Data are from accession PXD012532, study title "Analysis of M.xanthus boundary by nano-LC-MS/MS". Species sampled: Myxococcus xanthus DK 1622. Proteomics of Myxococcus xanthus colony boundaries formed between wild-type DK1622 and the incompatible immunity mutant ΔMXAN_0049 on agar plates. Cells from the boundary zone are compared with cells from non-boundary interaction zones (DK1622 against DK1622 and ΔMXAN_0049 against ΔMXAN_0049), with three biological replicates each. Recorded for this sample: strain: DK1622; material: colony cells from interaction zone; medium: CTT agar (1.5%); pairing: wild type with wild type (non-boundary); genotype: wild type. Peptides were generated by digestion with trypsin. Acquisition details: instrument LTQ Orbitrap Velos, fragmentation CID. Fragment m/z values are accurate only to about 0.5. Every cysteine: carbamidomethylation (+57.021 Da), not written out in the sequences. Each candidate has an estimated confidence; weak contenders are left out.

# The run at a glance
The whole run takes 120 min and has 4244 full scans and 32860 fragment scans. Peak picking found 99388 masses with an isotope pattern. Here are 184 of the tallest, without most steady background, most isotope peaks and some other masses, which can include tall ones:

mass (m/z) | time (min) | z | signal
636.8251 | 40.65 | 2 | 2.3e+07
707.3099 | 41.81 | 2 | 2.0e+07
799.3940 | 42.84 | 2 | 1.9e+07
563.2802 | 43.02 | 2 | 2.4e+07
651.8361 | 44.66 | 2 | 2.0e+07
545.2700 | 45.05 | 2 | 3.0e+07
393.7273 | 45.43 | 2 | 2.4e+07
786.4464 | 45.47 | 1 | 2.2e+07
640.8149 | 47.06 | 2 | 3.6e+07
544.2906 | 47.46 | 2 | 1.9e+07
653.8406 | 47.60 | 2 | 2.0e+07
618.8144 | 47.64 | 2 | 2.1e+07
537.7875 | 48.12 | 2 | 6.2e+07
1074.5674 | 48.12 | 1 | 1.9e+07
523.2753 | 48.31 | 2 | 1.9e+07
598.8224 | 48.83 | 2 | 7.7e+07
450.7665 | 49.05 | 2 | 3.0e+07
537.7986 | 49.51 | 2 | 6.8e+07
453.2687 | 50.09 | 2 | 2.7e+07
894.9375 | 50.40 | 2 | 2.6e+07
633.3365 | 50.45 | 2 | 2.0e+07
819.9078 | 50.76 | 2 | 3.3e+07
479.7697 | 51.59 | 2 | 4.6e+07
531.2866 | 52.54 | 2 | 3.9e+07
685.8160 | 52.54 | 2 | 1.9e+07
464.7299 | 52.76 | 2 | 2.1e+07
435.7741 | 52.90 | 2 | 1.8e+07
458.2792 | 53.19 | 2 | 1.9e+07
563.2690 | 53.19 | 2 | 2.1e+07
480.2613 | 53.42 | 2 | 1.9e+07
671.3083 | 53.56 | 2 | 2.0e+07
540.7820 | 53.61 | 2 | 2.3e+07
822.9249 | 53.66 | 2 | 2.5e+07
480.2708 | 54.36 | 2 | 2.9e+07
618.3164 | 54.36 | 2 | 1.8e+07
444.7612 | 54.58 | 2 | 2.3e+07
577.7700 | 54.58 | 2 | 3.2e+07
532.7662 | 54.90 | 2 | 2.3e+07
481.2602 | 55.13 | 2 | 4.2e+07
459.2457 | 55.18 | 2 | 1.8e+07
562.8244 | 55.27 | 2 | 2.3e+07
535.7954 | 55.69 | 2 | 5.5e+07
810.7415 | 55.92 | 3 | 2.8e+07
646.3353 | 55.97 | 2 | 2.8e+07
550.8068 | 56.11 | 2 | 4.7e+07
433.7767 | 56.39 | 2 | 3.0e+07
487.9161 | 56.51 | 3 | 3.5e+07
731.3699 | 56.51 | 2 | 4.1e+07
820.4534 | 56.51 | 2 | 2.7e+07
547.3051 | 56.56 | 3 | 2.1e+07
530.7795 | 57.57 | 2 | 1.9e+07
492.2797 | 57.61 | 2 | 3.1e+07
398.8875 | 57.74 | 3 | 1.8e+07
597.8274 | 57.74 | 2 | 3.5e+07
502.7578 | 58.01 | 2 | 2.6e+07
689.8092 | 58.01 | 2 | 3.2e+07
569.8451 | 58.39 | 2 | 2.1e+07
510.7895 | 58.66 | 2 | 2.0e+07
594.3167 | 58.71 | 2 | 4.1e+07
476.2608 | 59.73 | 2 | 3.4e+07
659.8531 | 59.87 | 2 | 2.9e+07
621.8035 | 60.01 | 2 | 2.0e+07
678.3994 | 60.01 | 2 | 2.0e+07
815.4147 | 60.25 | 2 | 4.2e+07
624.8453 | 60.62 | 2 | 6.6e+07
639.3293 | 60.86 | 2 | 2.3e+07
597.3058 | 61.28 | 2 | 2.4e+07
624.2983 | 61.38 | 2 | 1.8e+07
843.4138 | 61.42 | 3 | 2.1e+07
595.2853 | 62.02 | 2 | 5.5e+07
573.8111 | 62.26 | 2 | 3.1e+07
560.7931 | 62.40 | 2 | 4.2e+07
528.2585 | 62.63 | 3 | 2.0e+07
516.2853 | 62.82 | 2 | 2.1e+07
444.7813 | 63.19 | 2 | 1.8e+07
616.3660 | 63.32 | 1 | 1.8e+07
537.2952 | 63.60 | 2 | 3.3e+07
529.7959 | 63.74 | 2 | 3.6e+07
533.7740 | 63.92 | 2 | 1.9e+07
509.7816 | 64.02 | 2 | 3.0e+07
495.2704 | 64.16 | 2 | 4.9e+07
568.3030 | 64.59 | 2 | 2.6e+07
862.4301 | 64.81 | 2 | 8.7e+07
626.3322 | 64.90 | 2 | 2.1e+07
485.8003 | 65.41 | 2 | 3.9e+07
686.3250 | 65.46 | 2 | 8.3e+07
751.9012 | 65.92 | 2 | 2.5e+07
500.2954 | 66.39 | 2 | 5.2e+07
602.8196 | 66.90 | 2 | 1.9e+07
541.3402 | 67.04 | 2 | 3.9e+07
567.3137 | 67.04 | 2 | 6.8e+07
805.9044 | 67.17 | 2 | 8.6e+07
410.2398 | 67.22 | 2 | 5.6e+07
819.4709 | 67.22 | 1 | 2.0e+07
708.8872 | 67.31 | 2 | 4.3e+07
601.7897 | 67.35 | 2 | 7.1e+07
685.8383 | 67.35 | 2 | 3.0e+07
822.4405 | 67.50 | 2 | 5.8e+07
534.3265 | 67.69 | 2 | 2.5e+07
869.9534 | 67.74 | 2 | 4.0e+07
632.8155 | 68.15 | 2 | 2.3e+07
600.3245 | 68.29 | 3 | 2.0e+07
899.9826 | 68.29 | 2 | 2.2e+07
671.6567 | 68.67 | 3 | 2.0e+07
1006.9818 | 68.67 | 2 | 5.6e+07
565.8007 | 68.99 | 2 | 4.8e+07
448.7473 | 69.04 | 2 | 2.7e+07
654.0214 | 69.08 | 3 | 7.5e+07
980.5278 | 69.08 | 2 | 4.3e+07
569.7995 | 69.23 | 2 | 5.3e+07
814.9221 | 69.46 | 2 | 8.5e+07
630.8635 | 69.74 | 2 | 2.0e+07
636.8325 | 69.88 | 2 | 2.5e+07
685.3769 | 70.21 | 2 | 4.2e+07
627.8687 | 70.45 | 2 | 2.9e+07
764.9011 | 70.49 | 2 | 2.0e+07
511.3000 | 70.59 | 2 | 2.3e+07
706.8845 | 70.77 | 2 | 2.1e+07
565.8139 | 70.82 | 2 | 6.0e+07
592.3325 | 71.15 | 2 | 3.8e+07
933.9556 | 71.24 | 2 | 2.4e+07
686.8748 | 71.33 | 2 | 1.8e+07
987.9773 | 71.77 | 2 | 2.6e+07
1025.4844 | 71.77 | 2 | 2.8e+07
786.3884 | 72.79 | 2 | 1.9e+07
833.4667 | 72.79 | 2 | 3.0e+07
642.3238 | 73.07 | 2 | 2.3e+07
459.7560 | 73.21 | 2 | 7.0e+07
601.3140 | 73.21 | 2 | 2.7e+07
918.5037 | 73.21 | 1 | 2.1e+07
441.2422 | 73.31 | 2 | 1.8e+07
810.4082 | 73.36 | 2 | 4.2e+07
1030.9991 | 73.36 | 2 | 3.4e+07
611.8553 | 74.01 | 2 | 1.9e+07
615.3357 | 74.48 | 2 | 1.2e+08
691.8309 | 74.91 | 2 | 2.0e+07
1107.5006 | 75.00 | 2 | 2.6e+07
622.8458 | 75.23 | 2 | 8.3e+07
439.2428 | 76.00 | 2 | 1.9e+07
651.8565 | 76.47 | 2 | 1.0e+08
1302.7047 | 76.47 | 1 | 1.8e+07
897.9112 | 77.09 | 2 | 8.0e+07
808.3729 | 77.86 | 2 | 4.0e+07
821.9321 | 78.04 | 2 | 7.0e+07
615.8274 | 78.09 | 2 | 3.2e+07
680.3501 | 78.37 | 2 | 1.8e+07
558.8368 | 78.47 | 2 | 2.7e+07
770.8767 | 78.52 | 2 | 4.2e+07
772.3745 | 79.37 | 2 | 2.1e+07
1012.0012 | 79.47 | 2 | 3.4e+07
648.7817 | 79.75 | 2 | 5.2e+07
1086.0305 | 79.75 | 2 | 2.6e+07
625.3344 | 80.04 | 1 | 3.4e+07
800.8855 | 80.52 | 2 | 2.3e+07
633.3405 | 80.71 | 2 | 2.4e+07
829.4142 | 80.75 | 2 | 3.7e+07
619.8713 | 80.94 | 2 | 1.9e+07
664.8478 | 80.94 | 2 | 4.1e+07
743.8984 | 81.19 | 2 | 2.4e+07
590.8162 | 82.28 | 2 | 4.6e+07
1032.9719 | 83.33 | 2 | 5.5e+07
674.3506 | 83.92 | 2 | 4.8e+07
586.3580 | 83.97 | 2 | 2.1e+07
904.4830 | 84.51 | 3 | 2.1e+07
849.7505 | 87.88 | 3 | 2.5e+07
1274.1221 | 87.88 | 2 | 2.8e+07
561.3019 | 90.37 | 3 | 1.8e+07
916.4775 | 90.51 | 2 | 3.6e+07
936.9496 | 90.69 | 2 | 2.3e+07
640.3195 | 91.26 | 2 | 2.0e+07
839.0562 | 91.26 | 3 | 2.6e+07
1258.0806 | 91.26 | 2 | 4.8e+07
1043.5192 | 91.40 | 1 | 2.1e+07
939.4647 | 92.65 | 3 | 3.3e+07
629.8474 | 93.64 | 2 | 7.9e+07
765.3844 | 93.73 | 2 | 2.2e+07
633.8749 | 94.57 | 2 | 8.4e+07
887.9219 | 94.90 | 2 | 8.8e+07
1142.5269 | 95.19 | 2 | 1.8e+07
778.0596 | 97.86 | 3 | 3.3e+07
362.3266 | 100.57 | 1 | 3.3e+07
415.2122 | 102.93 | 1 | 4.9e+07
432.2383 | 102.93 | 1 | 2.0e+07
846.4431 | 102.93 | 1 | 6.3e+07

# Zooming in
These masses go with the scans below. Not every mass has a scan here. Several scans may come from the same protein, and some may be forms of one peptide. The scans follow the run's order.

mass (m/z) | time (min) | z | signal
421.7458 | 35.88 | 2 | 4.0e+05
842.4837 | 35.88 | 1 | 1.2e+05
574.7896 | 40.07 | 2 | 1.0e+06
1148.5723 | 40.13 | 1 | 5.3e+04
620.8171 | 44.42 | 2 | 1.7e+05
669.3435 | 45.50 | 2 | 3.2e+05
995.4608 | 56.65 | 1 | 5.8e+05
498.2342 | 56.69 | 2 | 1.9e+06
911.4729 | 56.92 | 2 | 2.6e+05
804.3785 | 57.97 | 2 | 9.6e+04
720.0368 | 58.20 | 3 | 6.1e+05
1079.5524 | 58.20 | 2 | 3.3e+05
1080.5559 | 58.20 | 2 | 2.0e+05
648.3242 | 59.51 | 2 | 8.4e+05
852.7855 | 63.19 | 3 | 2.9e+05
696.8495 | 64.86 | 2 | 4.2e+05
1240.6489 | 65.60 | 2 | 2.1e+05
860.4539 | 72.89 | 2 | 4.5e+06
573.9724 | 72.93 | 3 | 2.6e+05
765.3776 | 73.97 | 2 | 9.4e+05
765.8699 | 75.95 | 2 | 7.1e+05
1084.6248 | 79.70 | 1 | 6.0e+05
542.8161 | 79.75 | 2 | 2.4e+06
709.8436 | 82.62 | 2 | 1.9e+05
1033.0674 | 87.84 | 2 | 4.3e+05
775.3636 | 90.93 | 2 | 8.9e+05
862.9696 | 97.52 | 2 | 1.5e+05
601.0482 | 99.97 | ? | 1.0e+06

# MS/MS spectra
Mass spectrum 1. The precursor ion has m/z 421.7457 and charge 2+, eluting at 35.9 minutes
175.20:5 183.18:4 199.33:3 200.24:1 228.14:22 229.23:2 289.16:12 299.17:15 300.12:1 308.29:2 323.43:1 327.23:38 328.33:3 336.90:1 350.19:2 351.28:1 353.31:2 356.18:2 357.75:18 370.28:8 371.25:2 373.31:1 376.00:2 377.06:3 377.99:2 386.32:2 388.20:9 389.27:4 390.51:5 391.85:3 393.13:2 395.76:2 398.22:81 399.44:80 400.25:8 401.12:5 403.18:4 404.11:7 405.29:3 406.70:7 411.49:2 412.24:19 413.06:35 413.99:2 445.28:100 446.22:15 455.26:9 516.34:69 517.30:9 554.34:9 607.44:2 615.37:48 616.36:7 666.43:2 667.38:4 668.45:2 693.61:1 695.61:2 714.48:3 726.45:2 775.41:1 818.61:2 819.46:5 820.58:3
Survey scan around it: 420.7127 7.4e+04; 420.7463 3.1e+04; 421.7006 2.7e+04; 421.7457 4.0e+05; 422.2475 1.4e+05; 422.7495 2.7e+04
Ranking: {"GAVVAGVNR": "99%"}
Protein: Protease DO family protein (MXAN_0934, Q1DDS8)
Peak assignments:
- y1, 175.20
- b3, 228.14
- y2, 289.16
- a4, 299.17
- b4, 327.23
- y7^2, 357.75
- a5 or y3-H2O, 370.28
- y3, 388.20
- b5, 398.22
- parent-H2O^2, 413.06
- y4, 445.28
- y4 13C, 446.22
- b6, 455.26
- y5, 516.34
- y5 13C, 517.30
- b7, 554.34
- y6, 615.37
- y6 13C, 616.36
- y7, 714.48

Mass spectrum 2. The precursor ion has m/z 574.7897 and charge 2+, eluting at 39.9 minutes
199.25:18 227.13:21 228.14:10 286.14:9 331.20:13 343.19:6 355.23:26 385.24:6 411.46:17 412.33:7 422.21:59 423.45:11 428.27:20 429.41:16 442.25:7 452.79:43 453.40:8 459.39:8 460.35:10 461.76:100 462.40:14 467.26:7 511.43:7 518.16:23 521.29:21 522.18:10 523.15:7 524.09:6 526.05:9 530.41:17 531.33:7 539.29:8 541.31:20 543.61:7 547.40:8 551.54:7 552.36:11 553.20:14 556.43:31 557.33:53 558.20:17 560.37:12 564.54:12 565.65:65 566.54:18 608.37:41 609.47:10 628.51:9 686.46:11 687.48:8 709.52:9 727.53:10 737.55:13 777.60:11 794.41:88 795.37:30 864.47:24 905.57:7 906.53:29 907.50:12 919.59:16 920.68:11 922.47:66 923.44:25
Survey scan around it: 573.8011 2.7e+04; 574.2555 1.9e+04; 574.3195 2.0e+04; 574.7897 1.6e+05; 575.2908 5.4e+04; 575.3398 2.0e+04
Ranking: {"LIQGESVSCR": "99%"}
Protein: Thioredoxin reductase (trxB, Q1DAY1)
Peak assignments:
- a2, 199.25
- b2, 227.13
- b3, 355.23
- b4, 412.33
- y3, 422.21
- y8^2, 461.76
- y4, 521.29
- y4 13C, 522.18
- b5, 541.31
- parent-H2O^2, 565.65
- y5, 608.37
- y5 13C, 609.47
- b7, 727.53
- y7, 794.41
- y7 13C, 795.37
- y8, 922.47
- y8 13C, 923.44

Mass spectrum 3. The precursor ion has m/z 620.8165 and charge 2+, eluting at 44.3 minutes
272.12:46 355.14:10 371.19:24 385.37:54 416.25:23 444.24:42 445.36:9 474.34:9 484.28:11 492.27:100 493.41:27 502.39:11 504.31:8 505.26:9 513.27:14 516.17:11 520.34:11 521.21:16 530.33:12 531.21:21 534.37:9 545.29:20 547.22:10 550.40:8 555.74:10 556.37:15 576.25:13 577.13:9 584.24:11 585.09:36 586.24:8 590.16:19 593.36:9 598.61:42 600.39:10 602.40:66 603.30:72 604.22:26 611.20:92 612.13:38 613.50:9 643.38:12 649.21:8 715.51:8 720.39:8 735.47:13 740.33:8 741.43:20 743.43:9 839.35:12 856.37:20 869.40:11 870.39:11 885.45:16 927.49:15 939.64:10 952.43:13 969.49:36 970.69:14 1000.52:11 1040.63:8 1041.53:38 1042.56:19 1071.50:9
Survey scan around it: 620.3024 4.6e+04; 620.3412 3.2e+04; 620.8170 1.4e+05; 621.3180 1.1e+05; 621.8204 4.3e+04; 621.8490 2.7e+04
Ranking: {"AQNGEQEVLPR": "99%"}
Protein: Protease DO family protein (MXAN_0934, Q1DDS8)
Peak assignments:
- y2, 272.12
- b4, 371.19
- y3, 385.37
- y4, 484.28
- y5, 613.50
- b7-NH3, 740.33
- y6, 741.43
- b8-NH3, 839.35
- b8, 856.37
- y7, 870.39
- y8, 927.49
- b9-NH3, 952.43
- b9, 969.49
- b9 13C, 970.69
- y9, 1041.53
- y9 13C, 1042.56

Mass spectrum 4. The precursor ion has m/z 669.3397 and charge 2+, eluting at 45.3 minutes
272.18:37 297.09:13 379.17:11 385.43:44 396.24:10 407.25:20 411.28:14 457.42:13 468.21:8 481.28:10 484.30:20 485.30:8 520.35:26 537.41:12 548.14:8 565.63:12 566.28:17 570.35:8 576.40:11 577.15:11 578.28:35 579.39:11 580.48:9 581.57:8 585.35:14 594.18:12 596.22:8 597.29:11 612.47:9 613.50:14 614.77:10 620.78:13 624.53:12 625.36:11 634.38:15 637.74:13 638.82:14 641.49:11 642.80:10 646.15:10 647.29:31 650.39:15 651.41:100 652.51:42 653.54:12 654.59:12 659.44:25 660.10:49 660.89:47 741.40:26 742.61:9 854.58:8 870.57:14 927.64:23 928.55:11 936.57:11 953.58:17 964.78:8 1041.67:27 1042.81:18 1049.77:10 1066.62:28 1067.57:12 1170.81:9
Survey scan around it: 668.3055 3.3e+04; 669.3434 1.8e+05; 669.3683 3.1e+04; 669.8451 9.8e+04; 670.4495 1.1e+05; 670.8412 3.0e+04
Compared with scan 3, the neutral mass is about 97.05 Da heavier. Shared peaks include scan 3's y2, y3, y4, y5, y6, y7, y8 and y9. Moved by the same mass: scan 3's b4 to 468.21 (b5 here), b8 to 953.58 (b9 here), b9 to 1066.62 (b10 here).
Ranking: {"PAQNGEQEVLPR": "99%"}
Protein: Protease DO family protein (MXAN_0934, Q1DDS8)
Peak assignments:
- y2, 272.18
- y3, 385.43
- b4, 411.28
- b5, 468.21
- y4, 484.30
- y4 13C, 485.30
- b6, 597.29
- y5, 613.50
- parent-H2O^2, 660.10
- y6, 741.40
- b8, 854.58
- y7, 870.57
- y8, 927.64
- y8 13C, 928.55
- b9-NH3, 936.57
- b9, 953.58
- y9, 1041.67
- y9 13C, 1042.81
- b10, 1066.62
- b10 13C, 1067.57

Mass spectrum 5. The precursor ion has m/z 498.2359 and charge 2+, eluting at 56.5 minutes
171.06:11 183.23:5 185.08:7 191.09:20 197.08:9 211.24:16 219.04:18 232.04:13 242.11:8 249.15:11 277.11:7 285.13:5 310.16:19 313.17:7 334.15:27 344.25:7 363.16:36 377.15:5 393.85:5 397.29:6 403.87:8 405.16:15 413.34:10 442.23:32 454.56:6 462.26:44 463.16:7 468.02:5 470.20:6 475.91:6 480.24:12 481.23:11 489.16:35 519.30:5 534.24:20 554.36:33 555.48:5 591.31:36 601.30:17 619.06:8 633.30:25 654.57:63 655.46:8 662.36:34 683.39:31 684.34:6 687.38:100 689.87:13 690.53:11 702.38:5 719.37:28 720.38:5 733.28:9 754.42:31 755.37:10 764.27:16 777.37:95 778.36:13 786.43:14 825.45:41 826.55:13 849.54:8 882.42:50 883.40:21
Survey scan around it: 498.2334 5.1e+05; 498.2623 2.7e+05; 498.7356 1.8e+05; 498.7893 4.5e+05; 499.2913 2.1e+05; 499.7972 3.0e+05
Ranking: {"AFDAEVMGR": "99%"}
Protein: Protease DO family protein (MXAN_0934, Q1DDS8)
Peak assignments:
- a2, 191.09
- b2, 219.04
- y2 or y4^2, 232.04
- b3, 334.15
- y3, 363.16
- a4, 377.15
- b4, 405.16
- y4, 462.26
- y4 13C, 463.16
- parent-H2O^2, 489.16
- b5, 534.24
- y5, 591.31
- b6, 633.30
- y6, 662.36
- b7, 764.27
- y7, 777.37
- y7 13C, 778.36

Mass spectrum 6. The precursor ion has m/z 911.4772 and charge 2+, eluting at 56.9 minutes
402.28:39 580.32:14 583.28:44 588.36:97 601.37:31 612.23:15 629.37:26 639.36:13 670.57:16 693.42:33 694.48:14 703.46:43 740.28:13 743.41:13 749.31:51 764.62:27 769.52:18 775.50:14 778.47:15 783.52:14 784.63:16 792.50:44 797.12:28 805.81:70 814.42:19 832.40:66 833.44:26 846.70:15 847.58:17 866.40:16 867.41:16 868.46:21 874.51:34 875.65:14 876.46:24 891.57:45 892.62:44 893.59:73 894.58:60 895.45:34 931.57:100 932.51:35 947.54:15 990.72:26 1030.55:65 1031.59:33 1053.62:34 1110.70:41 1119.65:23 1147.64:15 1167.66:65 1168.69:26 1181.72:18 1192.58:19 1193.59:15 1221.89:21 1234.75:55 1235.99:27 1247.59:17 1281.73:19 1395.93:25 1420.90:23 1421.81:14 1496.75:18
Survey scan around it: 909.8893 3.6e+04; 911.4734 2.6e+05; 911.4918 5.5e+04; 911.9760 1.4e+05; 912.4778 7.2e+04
Ranking: {"IVLTNNHVVEDADQVR": "99%"}
Protein: Protease DO family protein (MXAN_0934, Q1DDS8)
Peak assignments:
- y3, 402.28
- y5, 588.36
- y6, 703.46
- b7-NH3, 775.50
- b7, 792.50
- y14^2, 805.81
- y7-H2O, 814.42
- y7, 832.40
- y7 13C, 833.44
- b8-NH3, 874.51
- b8-NH3 13C, 875.65
- b8, 891.57
- y8, 931.57
- y8 13C, 932.51
- b9, 990.72
- y9, 1030.55
- y9 13C, 1031.59
- b10, 1119.65
- y10, 1167.66
- y10 13C, 1168.69
- b11, 1234.75
- y11, 1281.73
- b13, 1420.90
- b13 13C, 1421.81
- y13, 1496.75

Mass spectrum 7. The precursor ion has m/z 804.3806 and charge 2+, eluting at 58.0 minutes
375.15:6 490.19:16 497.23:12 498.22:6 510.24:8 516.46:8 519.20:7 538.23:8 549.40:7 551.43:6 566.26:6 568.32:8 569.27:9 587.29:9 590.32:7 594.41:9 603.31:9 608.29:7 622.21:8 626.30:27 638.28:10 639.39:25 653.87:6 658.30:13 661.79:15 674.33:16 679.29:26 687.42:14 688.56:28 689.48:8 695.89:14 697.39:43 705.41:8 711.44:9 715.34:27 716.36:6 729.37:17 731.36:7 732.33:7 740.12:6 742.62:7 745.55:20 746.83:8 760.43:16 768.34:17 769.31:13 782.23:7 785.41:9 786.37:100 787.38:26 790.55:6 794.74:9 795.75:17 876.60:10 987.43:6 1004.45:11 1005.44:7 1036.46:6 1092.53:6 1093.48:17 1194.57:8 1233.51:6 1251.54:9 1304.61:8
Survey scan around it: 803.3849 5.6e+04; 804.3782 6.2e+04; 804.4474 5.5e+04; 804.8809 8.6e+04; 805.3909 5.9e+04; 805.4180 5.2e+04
Ranking: {"ITAAGTGCMAAIDAER": "99%"}
Protein: Thioredoxin reductase (trxB, Q1DAY1)
Peak assignments:
- y3, 375.15
- y4, 490.19
- b6-H2O, 497.23
- y10-H2O^2, 538.23
- y5, 603.31
- y12^2, 626.30
- y13^2, 661.79
- y6, 674.33
- y14^2, 697.39
- b8, 732.33
- b11-H2O, 987.43
- b11, 1005.44
- y9, 1036.46
- y10, 1093.48
- y11, 1194.57
- y12, 1251.54

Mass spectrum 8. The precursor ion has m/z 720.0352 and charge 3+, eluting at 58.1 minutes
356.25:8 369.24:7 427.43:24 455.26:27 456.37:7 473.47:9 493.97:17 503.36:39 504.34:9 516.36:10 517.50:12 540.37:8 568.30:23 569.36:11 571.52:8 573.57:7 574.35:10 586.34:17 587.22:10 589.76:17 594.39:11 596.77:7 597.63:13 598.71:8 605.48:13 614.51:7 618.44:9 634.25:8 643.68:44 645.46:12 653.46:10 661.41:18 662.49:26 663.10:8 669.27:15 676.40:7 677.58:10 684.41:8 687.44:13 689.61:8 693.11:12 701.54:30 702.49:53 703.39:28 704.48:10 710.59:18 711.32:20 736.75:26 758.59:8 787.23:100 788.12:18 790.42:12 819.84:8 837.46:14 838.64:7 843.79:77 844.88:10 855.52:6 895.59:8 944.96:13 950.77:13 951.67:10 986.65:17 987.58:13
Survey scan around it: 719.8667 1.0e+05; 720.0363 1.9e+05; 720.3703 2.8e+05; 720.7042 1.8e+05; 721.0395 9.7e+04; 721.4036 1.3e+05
Ranking: {"EEDVITSVNGKPVESAGGLTR": "99%"}
Protein: Protease DO family protein (MXAN_0934, Q1DDS8)
Peak assignments:
- b4-H2O, 455.26
- b4-H2O 13C, 456.37
- y10^2, 493.97
- y5, 503.36
- y5 13C, 504.34
- b5-H2O, 568.30
- b5-H2O 13C, 569.36
- y6, 574.35
- b5 or y12^2, 586.34
- y13^2, 643.68
- y7, 661.41
- b6, 687.44
- y14^2, 693.11
- y16^2, 787.23
- y8, 790.42
- y17^2, 843.79
- b8-H2O, 855.52
- y19^2, 950.77
- y10, 986.65

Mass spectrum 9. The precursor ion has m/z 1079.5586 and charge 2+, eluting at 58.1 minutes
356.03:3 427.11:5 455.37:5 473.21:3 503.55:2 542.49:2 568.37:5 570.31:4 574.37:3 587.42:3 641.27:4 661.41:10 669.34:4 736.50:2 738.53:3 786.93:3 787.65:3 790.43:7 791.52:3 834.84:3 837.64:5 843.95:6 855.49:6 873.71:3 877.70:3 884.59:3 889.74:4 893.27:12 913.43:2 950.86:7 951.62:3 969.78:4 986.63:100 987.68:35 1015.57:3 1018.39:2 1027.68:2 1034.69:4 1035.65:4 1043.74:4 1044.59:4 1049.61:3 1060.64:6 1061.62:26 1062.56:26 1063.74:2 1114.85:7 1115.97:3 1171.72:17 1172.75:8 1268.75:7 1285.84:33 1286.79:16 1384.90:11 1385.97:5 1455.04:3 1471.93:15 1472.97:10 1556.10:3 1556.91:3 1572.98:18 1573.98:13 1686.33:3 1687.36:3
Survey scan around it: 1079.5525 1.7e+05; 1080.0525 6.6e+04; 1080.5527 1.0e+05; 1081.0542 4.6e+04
The same neutral mass as scan 8, at another charge and at about the same time. Recurring here: scan 8's y5, y6, y7, y8 and y10.
Ranking: {"EEDVITSVNGKPVESAGGLTR": "99%"}
Protein: Protease DO family protein (MXAN_0934, Q1DDS8)
Peak assignments:
- b4-H2O, 455.37
- b4, 473.21
- y5, 503.55
- b5-H2O, 568.37
- y6, 574.37
- y7, 661.41
- b6-H2O, 669.34
- y15^2, 736.50
- y8, 790.43
- y8 13C, 791.52
- b8-H2O, 855.49
- y9, 889.74
- y18^2, 893.27
- y10, 986.63
- b10-NH3, 1027.68
- b10, 1044.59
- y11, 1114.85
- y11 13C, 1115.97
- y12, 1171.72
- b11, 1172.75
- y13-NH3, 1268.75
- y13, 1285.84
- y13 13C, 1286.79
- y14, 1384.90
- y14 13C, 1385.97
- y15, 1471.93
- y15 13C, 1472.97
- y16, 1572.98
- y16 13C, 1573.98

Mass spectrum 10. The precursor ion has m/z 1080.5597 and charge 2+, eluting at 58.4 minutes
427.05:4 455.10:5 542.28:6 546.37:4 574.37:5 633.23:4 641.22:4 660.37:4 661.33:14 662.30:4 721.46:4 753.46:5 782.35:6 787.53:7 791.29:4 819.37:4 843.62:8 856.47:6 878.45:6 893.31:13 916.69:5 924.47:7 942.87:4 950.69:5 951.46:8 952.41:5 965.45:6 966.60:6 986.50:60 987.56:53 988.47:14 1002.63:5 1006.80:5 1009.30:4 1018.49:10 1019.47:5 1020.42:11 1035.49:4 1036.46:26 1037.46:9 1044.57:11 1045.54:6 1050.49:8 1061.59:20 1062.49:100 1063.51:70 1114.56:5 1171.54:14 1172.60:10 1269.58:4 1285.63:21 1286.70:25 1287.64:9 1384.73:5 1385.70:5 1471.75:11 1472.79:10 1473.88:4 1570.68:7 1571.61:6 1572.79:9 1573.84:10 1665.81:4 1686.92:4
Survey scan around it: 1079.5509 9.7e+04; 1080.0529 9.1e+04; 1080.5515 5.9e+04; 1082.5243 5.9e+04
Ranking: {"EEDVITSVN(deam)GKPVESAGGLTR isolated at M+1": "65%", "EEDVITSVNGKPVESAGGLTR isolated at M+2": "25%"}
Protein: Protease DO family protein (MXAN_0934, Q1DDS8)
Peak assignments for the first candidate:
- b4-H2O, 455.10
- y6, 574.37
- y7, 661.33
- y7 13C, 662.30
- y16^2, 787.53
- y18^2, 893.31
- y10, 986.50
- b9, 988.47
- y11, 1114.56
- y12, 1171.54
- y12 13C, 1172.60
- y13-NH3, 1269.58
- y13, 1286.70
- y13 13C, 1287.64
- y14, 1385.70
- y15, 1472.79
- y15 13C, 1473.88
- y16, 1573.84
- y17, 1686.92

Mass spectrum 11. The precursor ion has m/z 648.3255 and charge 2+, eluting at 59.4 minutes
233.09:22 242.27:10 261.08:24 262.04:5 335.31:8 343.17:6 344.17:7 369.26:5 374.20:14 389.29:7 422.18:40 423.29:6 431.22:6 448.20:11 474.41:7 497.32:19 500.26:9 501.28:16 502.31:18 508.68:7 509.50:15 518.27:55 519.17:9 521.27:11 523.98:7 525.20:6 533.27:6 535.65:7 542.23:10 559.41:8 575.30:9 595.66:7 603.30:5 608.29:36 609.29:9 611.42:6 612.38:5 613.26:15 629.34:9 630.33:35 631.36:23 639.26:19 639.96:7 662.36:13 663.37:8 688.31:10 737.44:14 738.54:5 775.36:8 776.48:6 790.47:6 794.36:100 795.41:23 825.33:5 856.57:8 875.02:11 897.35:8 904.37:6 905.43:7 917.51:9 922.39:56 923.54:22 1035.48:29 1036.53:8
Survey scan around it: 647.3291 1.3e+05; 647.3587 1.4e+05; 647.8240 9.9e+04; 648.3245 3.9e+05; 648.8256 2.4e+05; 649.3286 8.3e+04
Compared with scan 2, this peptide measures about 147.07 Da heavier. The peaks in common include that scan's y3, y4, y5, y7 and y8. Moved by the same mass: that scan's b2 to 374.20 (b3 here), b3 to 502.31 (b4 here), b4 to 559.41 (b5 here), b5 to 688.31 (b6 here).
Ranking: {"FLIQGESVSCR": "99%"}
Protein: Thioredoxin reductase (trxB, Q1DAY1)
Peak assignments:
- a2, 233.09
- b2, 261.08
- y6^2, 369.26
- b3, 374.20
- y3, 422.18
- y3 13C, 423.29
- a4, 474.41
- b4, 502.31
- y9^2, 518.27
- y4, 521.27
- b5-NH3, 542.23
- b5, 559.41
- y5, 608.29
- y5 13C, 609.29
- parent-H2O^2, 639.26
- b6, 688.31
- y6, 737.44
- y6 13C, 738.54
- b7, 775.36
- y7, 794.36
- y7 13C, 795.41
- b8-H2O, 856.57
- y8-H2O, 904.37
- y8-NH3, 905.43
- y8, 922.39
- y8 13C, 923.54
- y9, 1035.48
- y9 13C, 1036.53

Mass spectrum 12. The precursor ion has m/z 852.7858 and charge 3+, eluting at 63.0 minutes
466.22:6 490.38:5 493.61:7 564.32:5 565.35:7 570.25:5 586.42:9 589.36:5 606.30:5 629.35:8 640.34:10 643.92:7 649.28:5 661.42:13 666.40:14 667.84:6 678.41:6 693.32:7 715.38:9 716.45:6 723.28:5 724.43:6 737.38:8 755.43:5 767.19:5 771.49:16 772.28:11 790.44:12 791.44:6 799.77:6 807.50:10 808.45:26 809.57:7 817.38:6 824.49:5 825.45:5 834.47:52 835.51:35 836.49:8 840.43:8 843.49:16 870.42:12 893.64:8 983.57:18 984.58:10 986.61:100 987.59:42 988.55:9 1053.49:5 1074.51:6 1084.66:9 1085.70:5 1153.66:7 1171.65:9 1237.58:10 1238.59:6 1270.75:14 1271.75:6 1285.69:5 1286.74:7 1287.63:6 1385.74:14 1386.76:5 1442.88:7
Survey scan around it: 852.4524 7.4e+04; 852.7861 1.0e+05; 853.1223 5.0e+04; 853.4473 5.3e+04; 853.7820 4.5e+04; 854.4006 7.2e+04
Compared with scan 9, this peptide measures about 398.23 Da heavier. The peaks in common include scan 9's y7, y8, y10 and y18^2. Moved by the same mass: scan 9's b10 to 1442.88 (b14 here).
Ranking: {"AGLREEDVITSVN(deam)GKPVESAGGLTR": "95%"}
Protein: Protease DO family protein (MXAN_0934, Q1DDS8)
Peak assignments:
- y12^2 or b11^2, 586.42
- y13^2, 643.92
- y7, 661.42
- y15^2, 737.38
- b7, 771.49
- y8, 790.44
- y8 13C, 791.44
- b16^2, 834.47
- b8, 870.42
- y18^2, 893.64
- b9, 983.57
- b9 13C, 984.58
- y10, 986.61
- y10 13C, 987.59
- b10, 1084.66
- b10 13C, 1085.70
- b11 or y12, 1171.65
- b12, 1270.75
- b12 13C, 1271.75
- y13, 1286.74
- y13 13C, 1287.63
- b13 or y14, 1385.74
- b14, 1442.88

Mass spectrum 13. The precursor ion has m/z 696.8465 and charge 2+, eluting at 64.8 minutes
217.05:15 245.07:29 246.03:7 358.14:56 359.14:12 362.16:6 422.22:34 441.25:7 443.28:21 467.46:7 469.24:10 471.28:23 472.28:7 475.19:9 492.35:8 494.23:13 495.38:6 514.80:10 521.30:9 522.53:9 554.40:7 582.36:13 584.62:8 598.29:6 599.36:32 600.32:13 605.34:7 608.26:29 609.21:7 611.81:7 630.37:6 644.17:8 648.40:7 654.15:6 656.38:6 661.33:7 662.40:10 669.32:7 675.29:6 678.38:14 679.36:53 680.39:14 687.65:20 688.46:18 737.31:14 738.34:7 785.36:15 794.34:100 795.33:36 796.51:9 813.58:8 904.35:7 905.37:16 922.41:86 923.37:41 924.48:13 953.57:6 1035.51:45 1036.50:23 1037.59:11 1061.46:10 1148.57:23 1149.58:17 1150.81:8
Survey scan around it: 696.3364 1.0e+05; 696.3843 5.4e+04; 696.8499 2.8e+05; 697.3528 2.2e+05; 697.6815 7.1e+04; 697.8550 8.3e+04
Against scan 11, this peptide measures about 97.04 Da heavier. Recurring here: scan 11's y3, y4, y5, y6, y7, y8 and y9. Shifted by that mass: scan 11's b2 to 358.14 (b3 here), b3 to 471.28 (b4 here), b4 to 599.36 (b5 here), b5 to 656.38 (b6 here), b6 to 785.36 (b7 here).
Ranking: {"PFLIQGESVSCR": "99%"}
Protein: Thioredoxin reductase (trxB, Q1DAY1)
Peak assignments:
- a2, 217.05
- b2, 245.07
- b3, 358.14
- b3 13C, 359.14
- y3, 422.22
- a4, 443.28
- b4, 471.28
- b4 13C, 472.28
- y4, 521.30
- b5-NH3, 582.36
- b5, 599.36
- b5 13C, 600.32
- y5, 608.26
- y5 13C, 609.21
- y11^2, 648.40
- b6, 656.38
- parent-H2O^2, 687.65
- y6, 737.31
- y6 13C, 738.34
- b7, 785.36
- y7, 794.34
- y7 13C, 795.33
- y8-H2O, 904.35
- y8-NH3, 905.37
- y8, 922.41
- y8 13C, 923.37
- b9-H2O, 953.57
- y9, 1035.51
- y9 13C, 1036.50
- y10, 1148.57
- y10 13C, 1149.58

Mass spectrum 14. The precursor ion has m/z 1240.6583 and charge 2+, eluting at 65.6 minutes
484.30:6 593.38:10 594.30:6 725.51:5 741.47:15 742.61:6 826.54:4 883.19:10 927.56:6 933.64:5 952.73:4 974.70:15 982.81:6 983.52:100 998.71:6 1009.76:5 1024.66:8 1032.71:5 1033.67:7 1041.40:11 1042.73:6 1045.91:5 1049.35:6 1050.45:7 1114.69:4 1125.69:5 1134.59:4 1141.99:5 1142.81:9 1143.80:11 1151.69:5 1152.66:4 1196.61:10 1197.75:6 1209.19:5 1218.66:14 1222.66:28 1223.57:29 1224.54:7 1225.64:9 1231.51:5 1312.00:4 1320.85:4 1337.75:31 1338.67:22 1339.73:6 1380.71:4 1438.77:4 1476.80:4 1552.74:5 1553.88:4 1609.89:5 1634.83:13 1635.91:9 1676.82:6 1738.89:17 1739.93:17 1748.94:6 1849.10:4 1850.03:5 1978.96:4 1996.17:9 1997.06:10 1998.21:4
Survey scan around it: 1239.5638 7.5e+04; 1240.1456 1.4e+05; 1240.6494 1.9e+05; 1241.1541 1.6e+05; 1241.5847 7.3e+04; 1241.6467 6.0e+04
Ranking: {"AQSLDVTLGTRPAQNGEQEVLPR isolated at M+1": "90%", "AQSLDVTLGTRPAQN(deam)GEQEVLPR": "10%"}
Protein: Protease DO family protein (MXAN_0934, Q1DDS8)
Peak assignments for the first candidate:
- y4, 484.30
- y6, 741.47
- y6 13C, 742.61
- y15^2, 826.54
- y16^2, 883.19
- y8, 927.56
- y17^2, 933.64
- y18^2, 983.52
- y9-NH3, 1024.66
- y9, 1041.40
- a11, 1114.69
- b11-NH3, 1125.69
- b11, 1142.81
- y10-H2O, 1151.69
- b12-NH3 or y11-H2O, 1222.66
- y11-NH3, 1223.57
- y11-NH3 13C, 1224.54
- y12-NH3, 1320.85
- y12, 1337.75
- y12 13C, 1338.67
- b14, 1438.77
- y13-NH3, 1476.80
- b15, 1552.74
- b15 13C, 1553.88
- b16, 1609.89
- y15-NH3, 1634.83
- y15-NH3 13C, 1635.91
- b17, 1738.89
- b17 13C, 1739.93
- b19-NH3, 1978.96
- b19, 1996.17
- b19 13C, 1997.06

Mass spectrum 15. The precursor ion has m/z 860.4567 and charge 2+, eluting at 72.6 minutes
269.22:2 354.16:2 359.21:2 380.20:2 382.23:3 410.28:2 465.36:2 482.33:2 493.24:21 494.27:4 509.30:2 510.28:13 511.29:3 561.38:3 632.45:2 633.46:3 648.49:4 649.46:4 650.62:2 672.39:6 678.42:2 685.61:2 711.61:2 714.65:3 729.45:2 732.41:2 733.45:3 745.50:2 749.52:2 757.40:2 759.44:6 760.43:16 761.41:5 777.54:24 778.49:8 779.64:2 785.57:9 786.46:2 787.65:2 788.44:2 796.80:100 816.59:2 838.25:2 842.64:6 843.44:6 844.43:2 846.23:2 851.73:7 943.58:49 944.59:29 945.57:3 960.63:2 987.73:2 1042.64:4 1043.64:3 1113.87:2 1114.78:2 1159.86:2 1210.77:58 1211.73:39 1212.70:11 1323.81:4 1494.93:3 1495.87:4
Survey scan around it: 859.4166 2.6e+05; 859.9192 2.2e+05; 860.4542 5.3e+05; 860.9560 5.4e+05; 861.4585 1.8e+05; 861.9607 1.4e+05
Ranking: {"GAPGNLPAVPLGDSDALR": "99%"}
Protein: Protease DO family protein (MXAN_0934, Q1DDS8)
Peak assignments:
- y3, 359.21
- b5-NH3, 380.20
- b6-NH3, 493.24
- b6-NH3 13C, 494.27
- b6, 510.28
- b6 13C, 511.29
- y5, 561.38
- b8, 678.42
- y7, 733.45
- b9-H2O, 759.44
- b9-NH3, 760.43
- b9-NH3 13C, 761.41
- b9, 777.54
- b9 13C, 778.49
- y16^2, 796.80
- parent-H2O^2, 851.73
- y9, 943.58
- y9 13C, 944.59
- b11, 987.73
- y10, 1042.64
- y10 13C, 1043.64
- y12, 1210.77
- y12 13C, 1211.73
- y13, 1323.81
- y15, 1494.93

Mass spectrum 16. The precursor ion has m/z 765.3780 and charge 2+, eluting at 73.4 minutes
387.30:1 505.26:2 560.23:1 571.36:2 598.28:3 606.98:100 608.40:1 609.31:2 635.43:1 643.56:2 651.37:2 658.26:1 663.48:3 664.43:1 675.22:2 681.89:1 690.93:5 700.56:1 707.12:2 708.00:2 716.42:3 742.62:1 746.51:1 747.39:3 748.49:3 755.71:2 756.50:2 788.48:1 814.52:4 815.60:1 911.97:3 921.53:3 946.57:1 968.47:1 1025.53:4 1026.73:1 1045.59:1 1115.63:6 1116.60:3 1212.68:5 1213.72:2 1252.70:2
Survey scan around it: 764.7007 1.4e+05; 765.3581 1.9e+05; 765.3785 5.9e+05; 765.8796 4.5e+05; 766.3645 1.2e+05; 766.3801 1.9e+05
Ranking: {"FGLPPGFGGEGNGPAR": "90%"}
Protein: Protease DO family protein (MXAN_0934, Q1DDS8)
Peak assignments:
- y6, 571.36
- y13^2, 606.98
- y14^2, 663.48
- b7, 716.42
- y9, 814.52
- y9 13C, 815.60
- y12, 1115.63
- y12 13C, 1116.60
- y13, 1212.68
- y13 13C, 1213.72

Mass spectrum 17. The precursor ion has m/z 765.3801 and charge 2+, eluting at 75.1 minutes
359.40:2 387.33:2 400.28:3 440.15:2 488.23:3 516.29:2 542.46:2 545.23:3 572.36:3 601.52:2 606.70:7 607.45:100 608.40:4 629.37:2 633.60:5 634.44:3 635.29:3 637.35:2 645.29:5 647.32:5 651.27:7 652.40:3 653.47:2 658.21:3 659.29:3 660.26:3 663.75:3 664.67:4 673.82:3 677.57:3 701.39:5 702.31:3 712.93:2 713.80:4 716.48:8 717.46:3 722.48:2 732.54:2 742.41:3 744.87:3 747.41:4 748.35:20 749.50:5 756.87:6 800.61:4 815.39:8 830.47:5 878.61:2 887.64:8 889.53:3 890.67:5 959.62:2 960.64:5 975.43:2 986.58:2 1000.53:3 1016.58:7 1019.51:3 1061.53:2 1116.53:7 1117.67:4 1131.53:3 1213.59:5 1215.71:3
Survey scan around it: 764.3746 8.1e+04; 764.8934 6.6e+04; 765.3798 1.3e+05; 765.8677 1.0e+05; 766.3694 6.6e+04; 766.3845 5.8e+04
Ranking: {"FGLPPGFGGEGNGPAR": "90%"}
Protein: Protease DO family protein (MXAN_0934, Q1DDS8)
Peak assignments:
- a4, 387.33
- y4, 400.28
- b7, 716.48
- b7 13C, 717.46
- b9, 830.47
- b10, 959.62
- y11-H2O, 1000.53
- b11, 1016.58

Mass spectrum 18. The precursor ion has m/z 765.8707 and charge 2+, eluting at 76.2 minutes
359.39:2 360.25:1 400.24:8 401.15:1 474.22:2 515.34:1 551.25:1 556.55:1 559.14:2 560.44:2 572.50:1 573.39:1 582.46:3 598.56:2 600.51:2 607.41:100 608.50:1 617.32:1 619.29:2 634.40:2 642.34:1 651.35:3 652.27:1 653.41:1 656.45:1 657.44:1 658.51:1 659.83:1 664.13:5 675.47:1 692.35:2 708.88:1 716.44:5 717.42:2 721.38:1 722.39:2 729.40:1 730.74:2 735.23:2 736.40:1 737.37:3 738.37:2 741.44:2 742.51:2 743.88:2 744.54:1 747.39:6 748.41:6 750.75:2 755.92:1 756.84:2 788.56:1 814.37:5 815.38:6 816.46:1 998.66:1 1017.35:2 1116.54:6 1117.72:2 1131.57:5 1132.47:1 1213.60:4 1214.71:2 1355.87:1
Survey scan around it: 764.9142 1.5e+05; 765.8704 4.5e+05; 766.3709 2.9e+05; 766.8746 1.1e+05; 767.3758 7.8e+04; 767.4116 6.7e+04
Ranking: {"FGLPPGFGGEGN(deam)GPAR": "98%"}
Protein: Protease DO family protein (MXAN_0934, Q1DDS8)
Peak assignments:
- y4, 400.24
- y4 13C, 401.15
- y13^2, 607.41
- y14^2, 664.13
- b7, 716.44
- b7 13C, 717.42
- y9, 815.38
- y9 13C, 816.46
- y12, 1116.54
- y12 13C, 1117.72
- b12, 1131.57
- b12 13C, 1132.47
- y13, 1213.60
- y13 13C, 1214.71

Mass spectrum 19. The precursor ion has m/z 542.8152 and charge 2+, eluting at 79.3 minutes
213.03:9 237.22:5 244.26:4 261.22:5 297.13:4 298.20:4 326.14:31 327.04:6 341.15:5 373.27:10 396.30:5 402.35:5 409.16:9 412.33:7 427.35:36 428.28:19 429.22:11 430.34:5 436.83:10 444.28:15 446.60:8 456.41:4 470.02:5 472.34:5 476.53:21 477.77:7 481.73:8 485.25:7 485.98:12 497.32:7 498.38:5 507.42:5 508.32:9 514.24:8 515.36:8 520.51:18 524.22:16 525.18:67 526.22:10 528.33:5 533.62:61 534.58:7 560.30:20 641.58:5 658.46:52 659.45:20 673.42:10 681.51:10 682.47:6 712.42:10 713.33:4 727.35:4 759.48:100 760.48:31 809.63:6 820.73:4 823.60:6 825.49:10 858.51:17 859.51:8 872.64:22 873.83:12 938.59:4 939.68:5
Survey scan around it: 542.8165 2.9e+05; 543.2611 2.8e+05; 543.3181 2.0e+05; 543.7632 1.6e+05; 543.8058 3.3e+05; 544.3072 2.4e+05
Ranking: {"DPLTDVALLK": "99%"}
Protein: Protease DO family protein (MXAN_0934, Q1DDS8)
Peak assignments:
- b2, 213.03
- a3, 298.20
- b3, 326.14
- y3, 373.27
- b4-H2O, 409.16
- b4, 427.35
- y8^2, 436.83
- y4, 444.28
- y9-H2O^2, 476.53
- b5-H2O, 524.22
- parent-H2O^2, 533.62
- y6, 658.46
- y6 13C, 659.45
- b7, 712.42
- b7 13C, 713.33
- y7, 759.48
- y7 13C, 760.48
- b8, 825.49
- y8, 872.64
- y8 13C, 873.83
- b9, 938.59

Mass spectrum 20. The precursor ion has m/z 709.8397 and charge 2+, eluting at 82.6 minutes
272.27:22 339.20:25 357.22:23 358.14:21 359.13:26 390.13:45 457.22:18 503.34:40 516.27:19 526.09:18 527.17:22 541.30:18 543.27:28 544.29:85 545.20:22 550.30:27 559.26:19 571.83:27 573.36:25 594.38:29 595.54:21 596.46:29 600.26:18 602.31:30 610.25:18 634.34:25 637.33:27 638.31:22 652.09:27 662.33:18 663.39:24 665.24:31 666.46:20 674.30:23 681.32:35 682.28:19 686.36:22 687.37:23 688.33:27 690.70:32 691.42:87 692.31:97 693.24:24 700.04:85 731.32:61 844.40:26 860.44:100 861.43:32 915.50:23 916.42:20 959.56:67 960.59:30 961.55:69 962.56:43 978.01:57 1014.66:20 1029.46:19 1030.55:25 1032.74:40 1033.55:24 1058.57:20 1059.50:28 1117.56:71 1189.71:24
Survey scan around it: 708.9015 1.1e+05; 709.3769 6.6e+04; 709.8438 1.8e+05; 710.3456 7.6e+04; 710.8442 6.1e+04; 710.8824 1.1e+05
Ranking: {"WDSAVEEVLGDAK": "99%"}
Protein: Thioredoxin reductase (trxB, Q1DAY1)
Peak assignments:
- y4, 390.13
- y5, 503.34
- b5-H2O, 541.30
- b5, 559.26
- y6, 602.31
- b6, 688.33
- y7, 731.32
- y8, 860.44
- y8 13C, 861.43
- y9, 959.56
- y9 13C, 960.59
- b9, 1029.46
- y10, 1030.55
- y11, 1117.56

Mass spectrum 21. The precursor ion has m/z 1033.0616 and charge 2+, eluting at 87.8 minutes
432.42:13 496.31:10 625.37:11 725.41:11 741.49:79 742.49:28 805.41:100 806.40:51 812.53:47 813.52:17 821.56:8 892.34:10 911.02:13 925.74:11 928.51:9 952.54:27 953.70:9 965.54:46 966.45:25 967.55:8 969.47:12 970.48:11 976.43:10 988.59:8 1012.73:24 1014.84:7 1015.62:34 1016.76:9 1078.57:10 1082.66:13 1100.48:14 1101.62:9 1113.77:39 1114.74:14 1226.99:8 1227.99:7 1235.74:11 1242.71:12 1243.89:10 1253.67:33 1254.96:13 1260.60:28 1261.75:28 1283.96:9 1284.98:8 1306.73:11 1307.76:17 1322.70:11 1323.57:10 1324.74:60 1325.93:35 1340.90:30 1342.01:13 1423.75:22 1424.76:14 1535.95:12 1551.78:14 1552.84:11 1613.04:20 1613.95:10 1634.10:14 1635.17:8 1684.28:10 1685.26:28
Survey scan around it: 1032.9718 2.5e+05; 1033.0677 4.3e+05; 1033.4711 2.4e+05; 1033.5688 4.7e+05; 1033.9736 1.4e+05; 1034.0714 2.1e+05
Ranking: {"NPAVAGSQGGITSLAPLVDAVK": "99%"}
Protein: Protease DO family protein (MXAN_0934, Q1DDS8)
Peak assignments:
- y4, 432.42
- b8, 725.41
- y7, 741.49
- y7 13C, 742.49
- y8, 812.53
- y8 13C, 813.52
- b10-H2O, 821.56
- y19^2, 892.34
- y9, 925.74
- b11, 952.54
- b11 13C, 953.70
- y10, 1012.73
- y11, 1113.77
- y11 13C, 1114.74
- y12, 1226.99
- y12 13C, 1227.99
- b14-H2O, 1235.74
- b14, 1253.67
- y13, 1283.96
- y13 13C, 1284.98
- b15-H2O, 1306.73
- b15-NH3, 1307.76
- b15, 1324.74
- b15 13C, 1325.93
- y14, 1340.90
- y14 13C, 1342.01
- y17, 1613.04
- y17 13C, 1613.95
- b18, 1634.10
- b18 13C, 1635.17

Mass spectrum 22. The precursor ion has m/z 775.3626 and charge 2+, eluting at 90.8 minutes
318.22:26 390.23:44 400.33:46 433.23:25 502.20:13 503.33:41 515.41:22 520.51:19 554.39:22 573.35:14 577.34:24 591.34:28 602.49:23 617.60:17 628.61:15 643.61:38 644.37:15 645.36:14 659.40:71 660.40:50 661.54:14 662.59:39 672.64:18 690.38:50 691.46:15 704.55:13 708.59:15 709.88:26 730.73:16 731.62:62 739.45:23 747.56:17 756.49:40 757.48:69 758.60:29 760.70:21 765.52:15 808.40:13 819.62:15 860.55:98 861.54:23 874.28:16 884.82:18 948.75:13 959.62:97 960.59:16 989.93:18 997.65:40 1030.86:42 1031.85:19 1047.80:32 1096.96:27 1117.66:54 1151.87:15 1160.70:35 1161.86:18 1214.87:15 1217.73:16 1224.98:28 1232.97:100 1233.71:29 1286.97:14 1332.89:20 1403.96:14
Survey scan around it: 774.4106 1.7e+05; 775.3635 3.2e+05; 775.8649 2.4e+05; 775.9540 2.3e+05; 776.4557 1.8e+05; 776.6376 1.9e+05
Relative to scan 20, this peptide measures about 131.05 Da heavier. Recurring here: scan 20's y4, y5, y6, y7, y8, y9, y10 and y11. Moved by the same mass: scan 20's b5 to 690.38 (b6 here), b6 to 819.62 (b7 here), b9 to 1160.70 (b10 here).
Ranking: {"MWDSAVEEVLGDAK": "99%"}
Protein: Thioredoxin reductase (trxB, Q1DAY1)
Peak assignments:
- b2, 318.22
- y4, 390.23
- b3, 433.23
- b4-H2O, 502.20
- y5, 503.33
- b4, 520.51
- b5-H2O, 573.35
- b5, 591.34
- y6, 602.49
- b6, 690.38
- b6 13C, 691.46
- y13^2, 709.88
- y7, 731.62
- b7, 819.62
- y8, 860.55
- y8 13C, 861.54
- y9, 959.62
- y9 13C, 960.59
- y10, 1030.86
- y10 13C, 1031.85
- b9, 1047.80
- y11, 1117.66
- b10, 1160.70
- b10 13C, 1161.86
- b11, 1217.73
- y12, 1232.97

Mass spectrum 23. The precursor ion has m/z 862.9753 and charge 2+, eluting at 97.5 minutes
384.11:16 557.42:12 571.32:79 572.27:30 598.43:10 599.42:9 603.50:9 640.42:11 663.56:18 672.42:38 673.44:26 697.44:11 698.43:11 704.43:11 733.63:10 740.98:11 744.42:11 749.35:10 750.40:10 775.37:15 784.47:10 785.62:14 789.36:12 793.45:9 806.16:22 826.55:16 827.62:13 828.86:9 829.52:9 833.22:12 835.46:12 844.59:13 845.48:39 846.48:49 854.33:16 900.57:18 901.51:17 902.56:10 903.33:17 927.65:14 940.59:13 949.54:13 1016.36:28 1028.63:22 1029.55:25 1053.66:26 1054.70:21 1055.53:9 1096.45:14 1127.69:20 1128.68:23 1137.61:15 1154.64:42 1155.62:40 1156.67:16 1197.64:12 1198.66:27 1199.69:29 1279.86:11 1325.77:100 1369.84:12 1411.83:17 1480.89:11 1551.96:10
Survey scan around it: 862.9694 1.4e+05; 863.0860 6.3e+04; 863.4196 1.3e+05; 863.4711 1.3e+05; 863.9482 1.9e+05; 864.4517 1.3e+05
Ranking: {"GWLGLAVQDLTPDLAR": "99%"}
Protein: Protease DO family protein (MXAN_0934, Q1DDS8)
Peak assignments:
- y5, 571.32
- y5 13C, 572.27
- b6, 598.43
- y6, 672.42
- b7, 697.44
- y7, 785.62
- parent-H2O^2, 854.33
- y8, 900.57
- b9, 940.59
- y9, 1028.63
- b10, 1053.66
- b10 13C, 1054.70
- y10, 1127.69
- b11-NH3, 1137.61
- b11, 1154.64
- y11, 1198.66

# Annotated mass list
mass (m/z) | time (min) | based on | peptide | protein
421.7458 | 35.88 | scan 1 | GAVVAGVNR | Protease DO family protein (Q1DDS8)
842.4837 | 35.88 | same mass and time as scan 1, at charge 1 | GAVVAGVNR | Protease DO family protein (Q1DDS8)
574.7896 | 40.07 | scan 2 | LIQGESVSCR | trxB
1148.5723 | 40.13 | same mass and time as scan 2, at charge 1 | LIQGESVSCR | trxB
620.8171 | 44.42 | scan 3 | AQNGEQEVLPR | Protease DO family protein (Q1DDS8)
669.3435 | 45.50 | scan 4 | PAQNGEQEVLPR | Protease DO family protein (Q1DDS8)
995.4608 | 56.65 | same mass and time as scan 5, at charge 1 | AFDAEVMGR | Protease DO family protein (Q1DDS8)
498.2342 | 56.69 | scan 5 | AFDAEVMGR | Protease DO family protein (Q1DDS8)
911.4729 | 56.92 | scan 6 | IVLTNNHVVEDADQVR | Protease DO family protein (Q1DDS8)
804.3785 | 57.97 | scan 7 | ITAAGTGCMAAIDAER | trxB
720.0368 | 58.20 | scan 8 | EEDVITSVNGKPVESAGGLTR | Protease DO family protein (Q1DDS8)
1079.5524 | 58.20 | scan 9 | EEDVITSVNGKPVESAGGLTR | Protease DO family protein (Q1DDS8)
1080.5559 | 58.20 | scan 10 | EEDVITSVN(deam)GKPVESAGGLTR isolated at M+1 (uncertain) | Protease DO family protein (Q1DDS8)
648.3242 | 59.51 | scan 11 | FLIQGESVSCR | trxB
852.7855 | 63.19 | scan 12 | AGLREEDVITSVN(deam)GKPVESAGGLTR | Protease DO family protein (Q1DDS8)
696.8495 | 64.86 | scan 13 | PFLIQGESVSCR | trxB
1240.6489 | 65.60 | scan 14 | AQSLDVTLGTRPAQNGEQEVLPR isolated at M+1 | Protease DO family protein (Q1DDS8)
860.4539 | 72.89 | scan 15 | GAPGNLPAVPLGDSDALR | Protease DO family protein (Q1DDS8)
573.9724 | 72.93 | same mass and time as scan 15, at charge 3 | GAPGNLPAVPLGDSDALR | Protease DO family protein (Q1DDS8)
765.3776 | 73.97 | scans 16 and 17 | FGLPPGFGGEGNGPAR | Protease DO family protein (Q1DDS8)
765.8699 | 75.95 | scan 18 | FGLPPGFGGEGN(deam)GPAR | Protease DO family protein (Q1DDS8)
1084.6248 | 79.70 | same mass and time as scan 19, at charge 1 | DPLTDVALLK | Protease DO family protein (Q1DDS8)
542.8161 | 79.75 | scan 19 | DPLTDVALLK | Protease DO family protein (Q1DDS8)
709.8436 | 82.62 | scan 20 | WDSAVEEVLGDAK | trxB
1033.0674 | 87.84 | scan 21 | NPAVAGSQGGITSLAPLVDAVK | Protease DO family protein (Q1DDS8)
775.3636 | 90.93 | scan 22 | MWDSAVEEVLGDAK | trxB
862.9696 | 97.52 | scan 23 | GWLGLAVQDLTPDLAR | Protease DO family protein (Q1DDS8)
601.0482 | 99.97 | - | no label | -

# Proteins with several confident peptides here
- Scans 1, 3, 4, 5, 6, 8, 9, 10, 12, 14, 15, 16, 17, 18, 19, 21 and 23: 13 peptides of Protease DO family protein (MXAN_0934, Q1DDS8). These scans cover residues 61-82, 111-126, 140-155, 163-181, 184-201, 301-316, 325-333, 340-364 and 385-407 of its 500 residues.
- Scans 2, 7, 11, 13, 20 and 22: 6 peptides of Thioredoxin reductase (trxB, Q1DAY1). These scans cover residues 102-113, 208-221 and 298-313 of its 320 residues.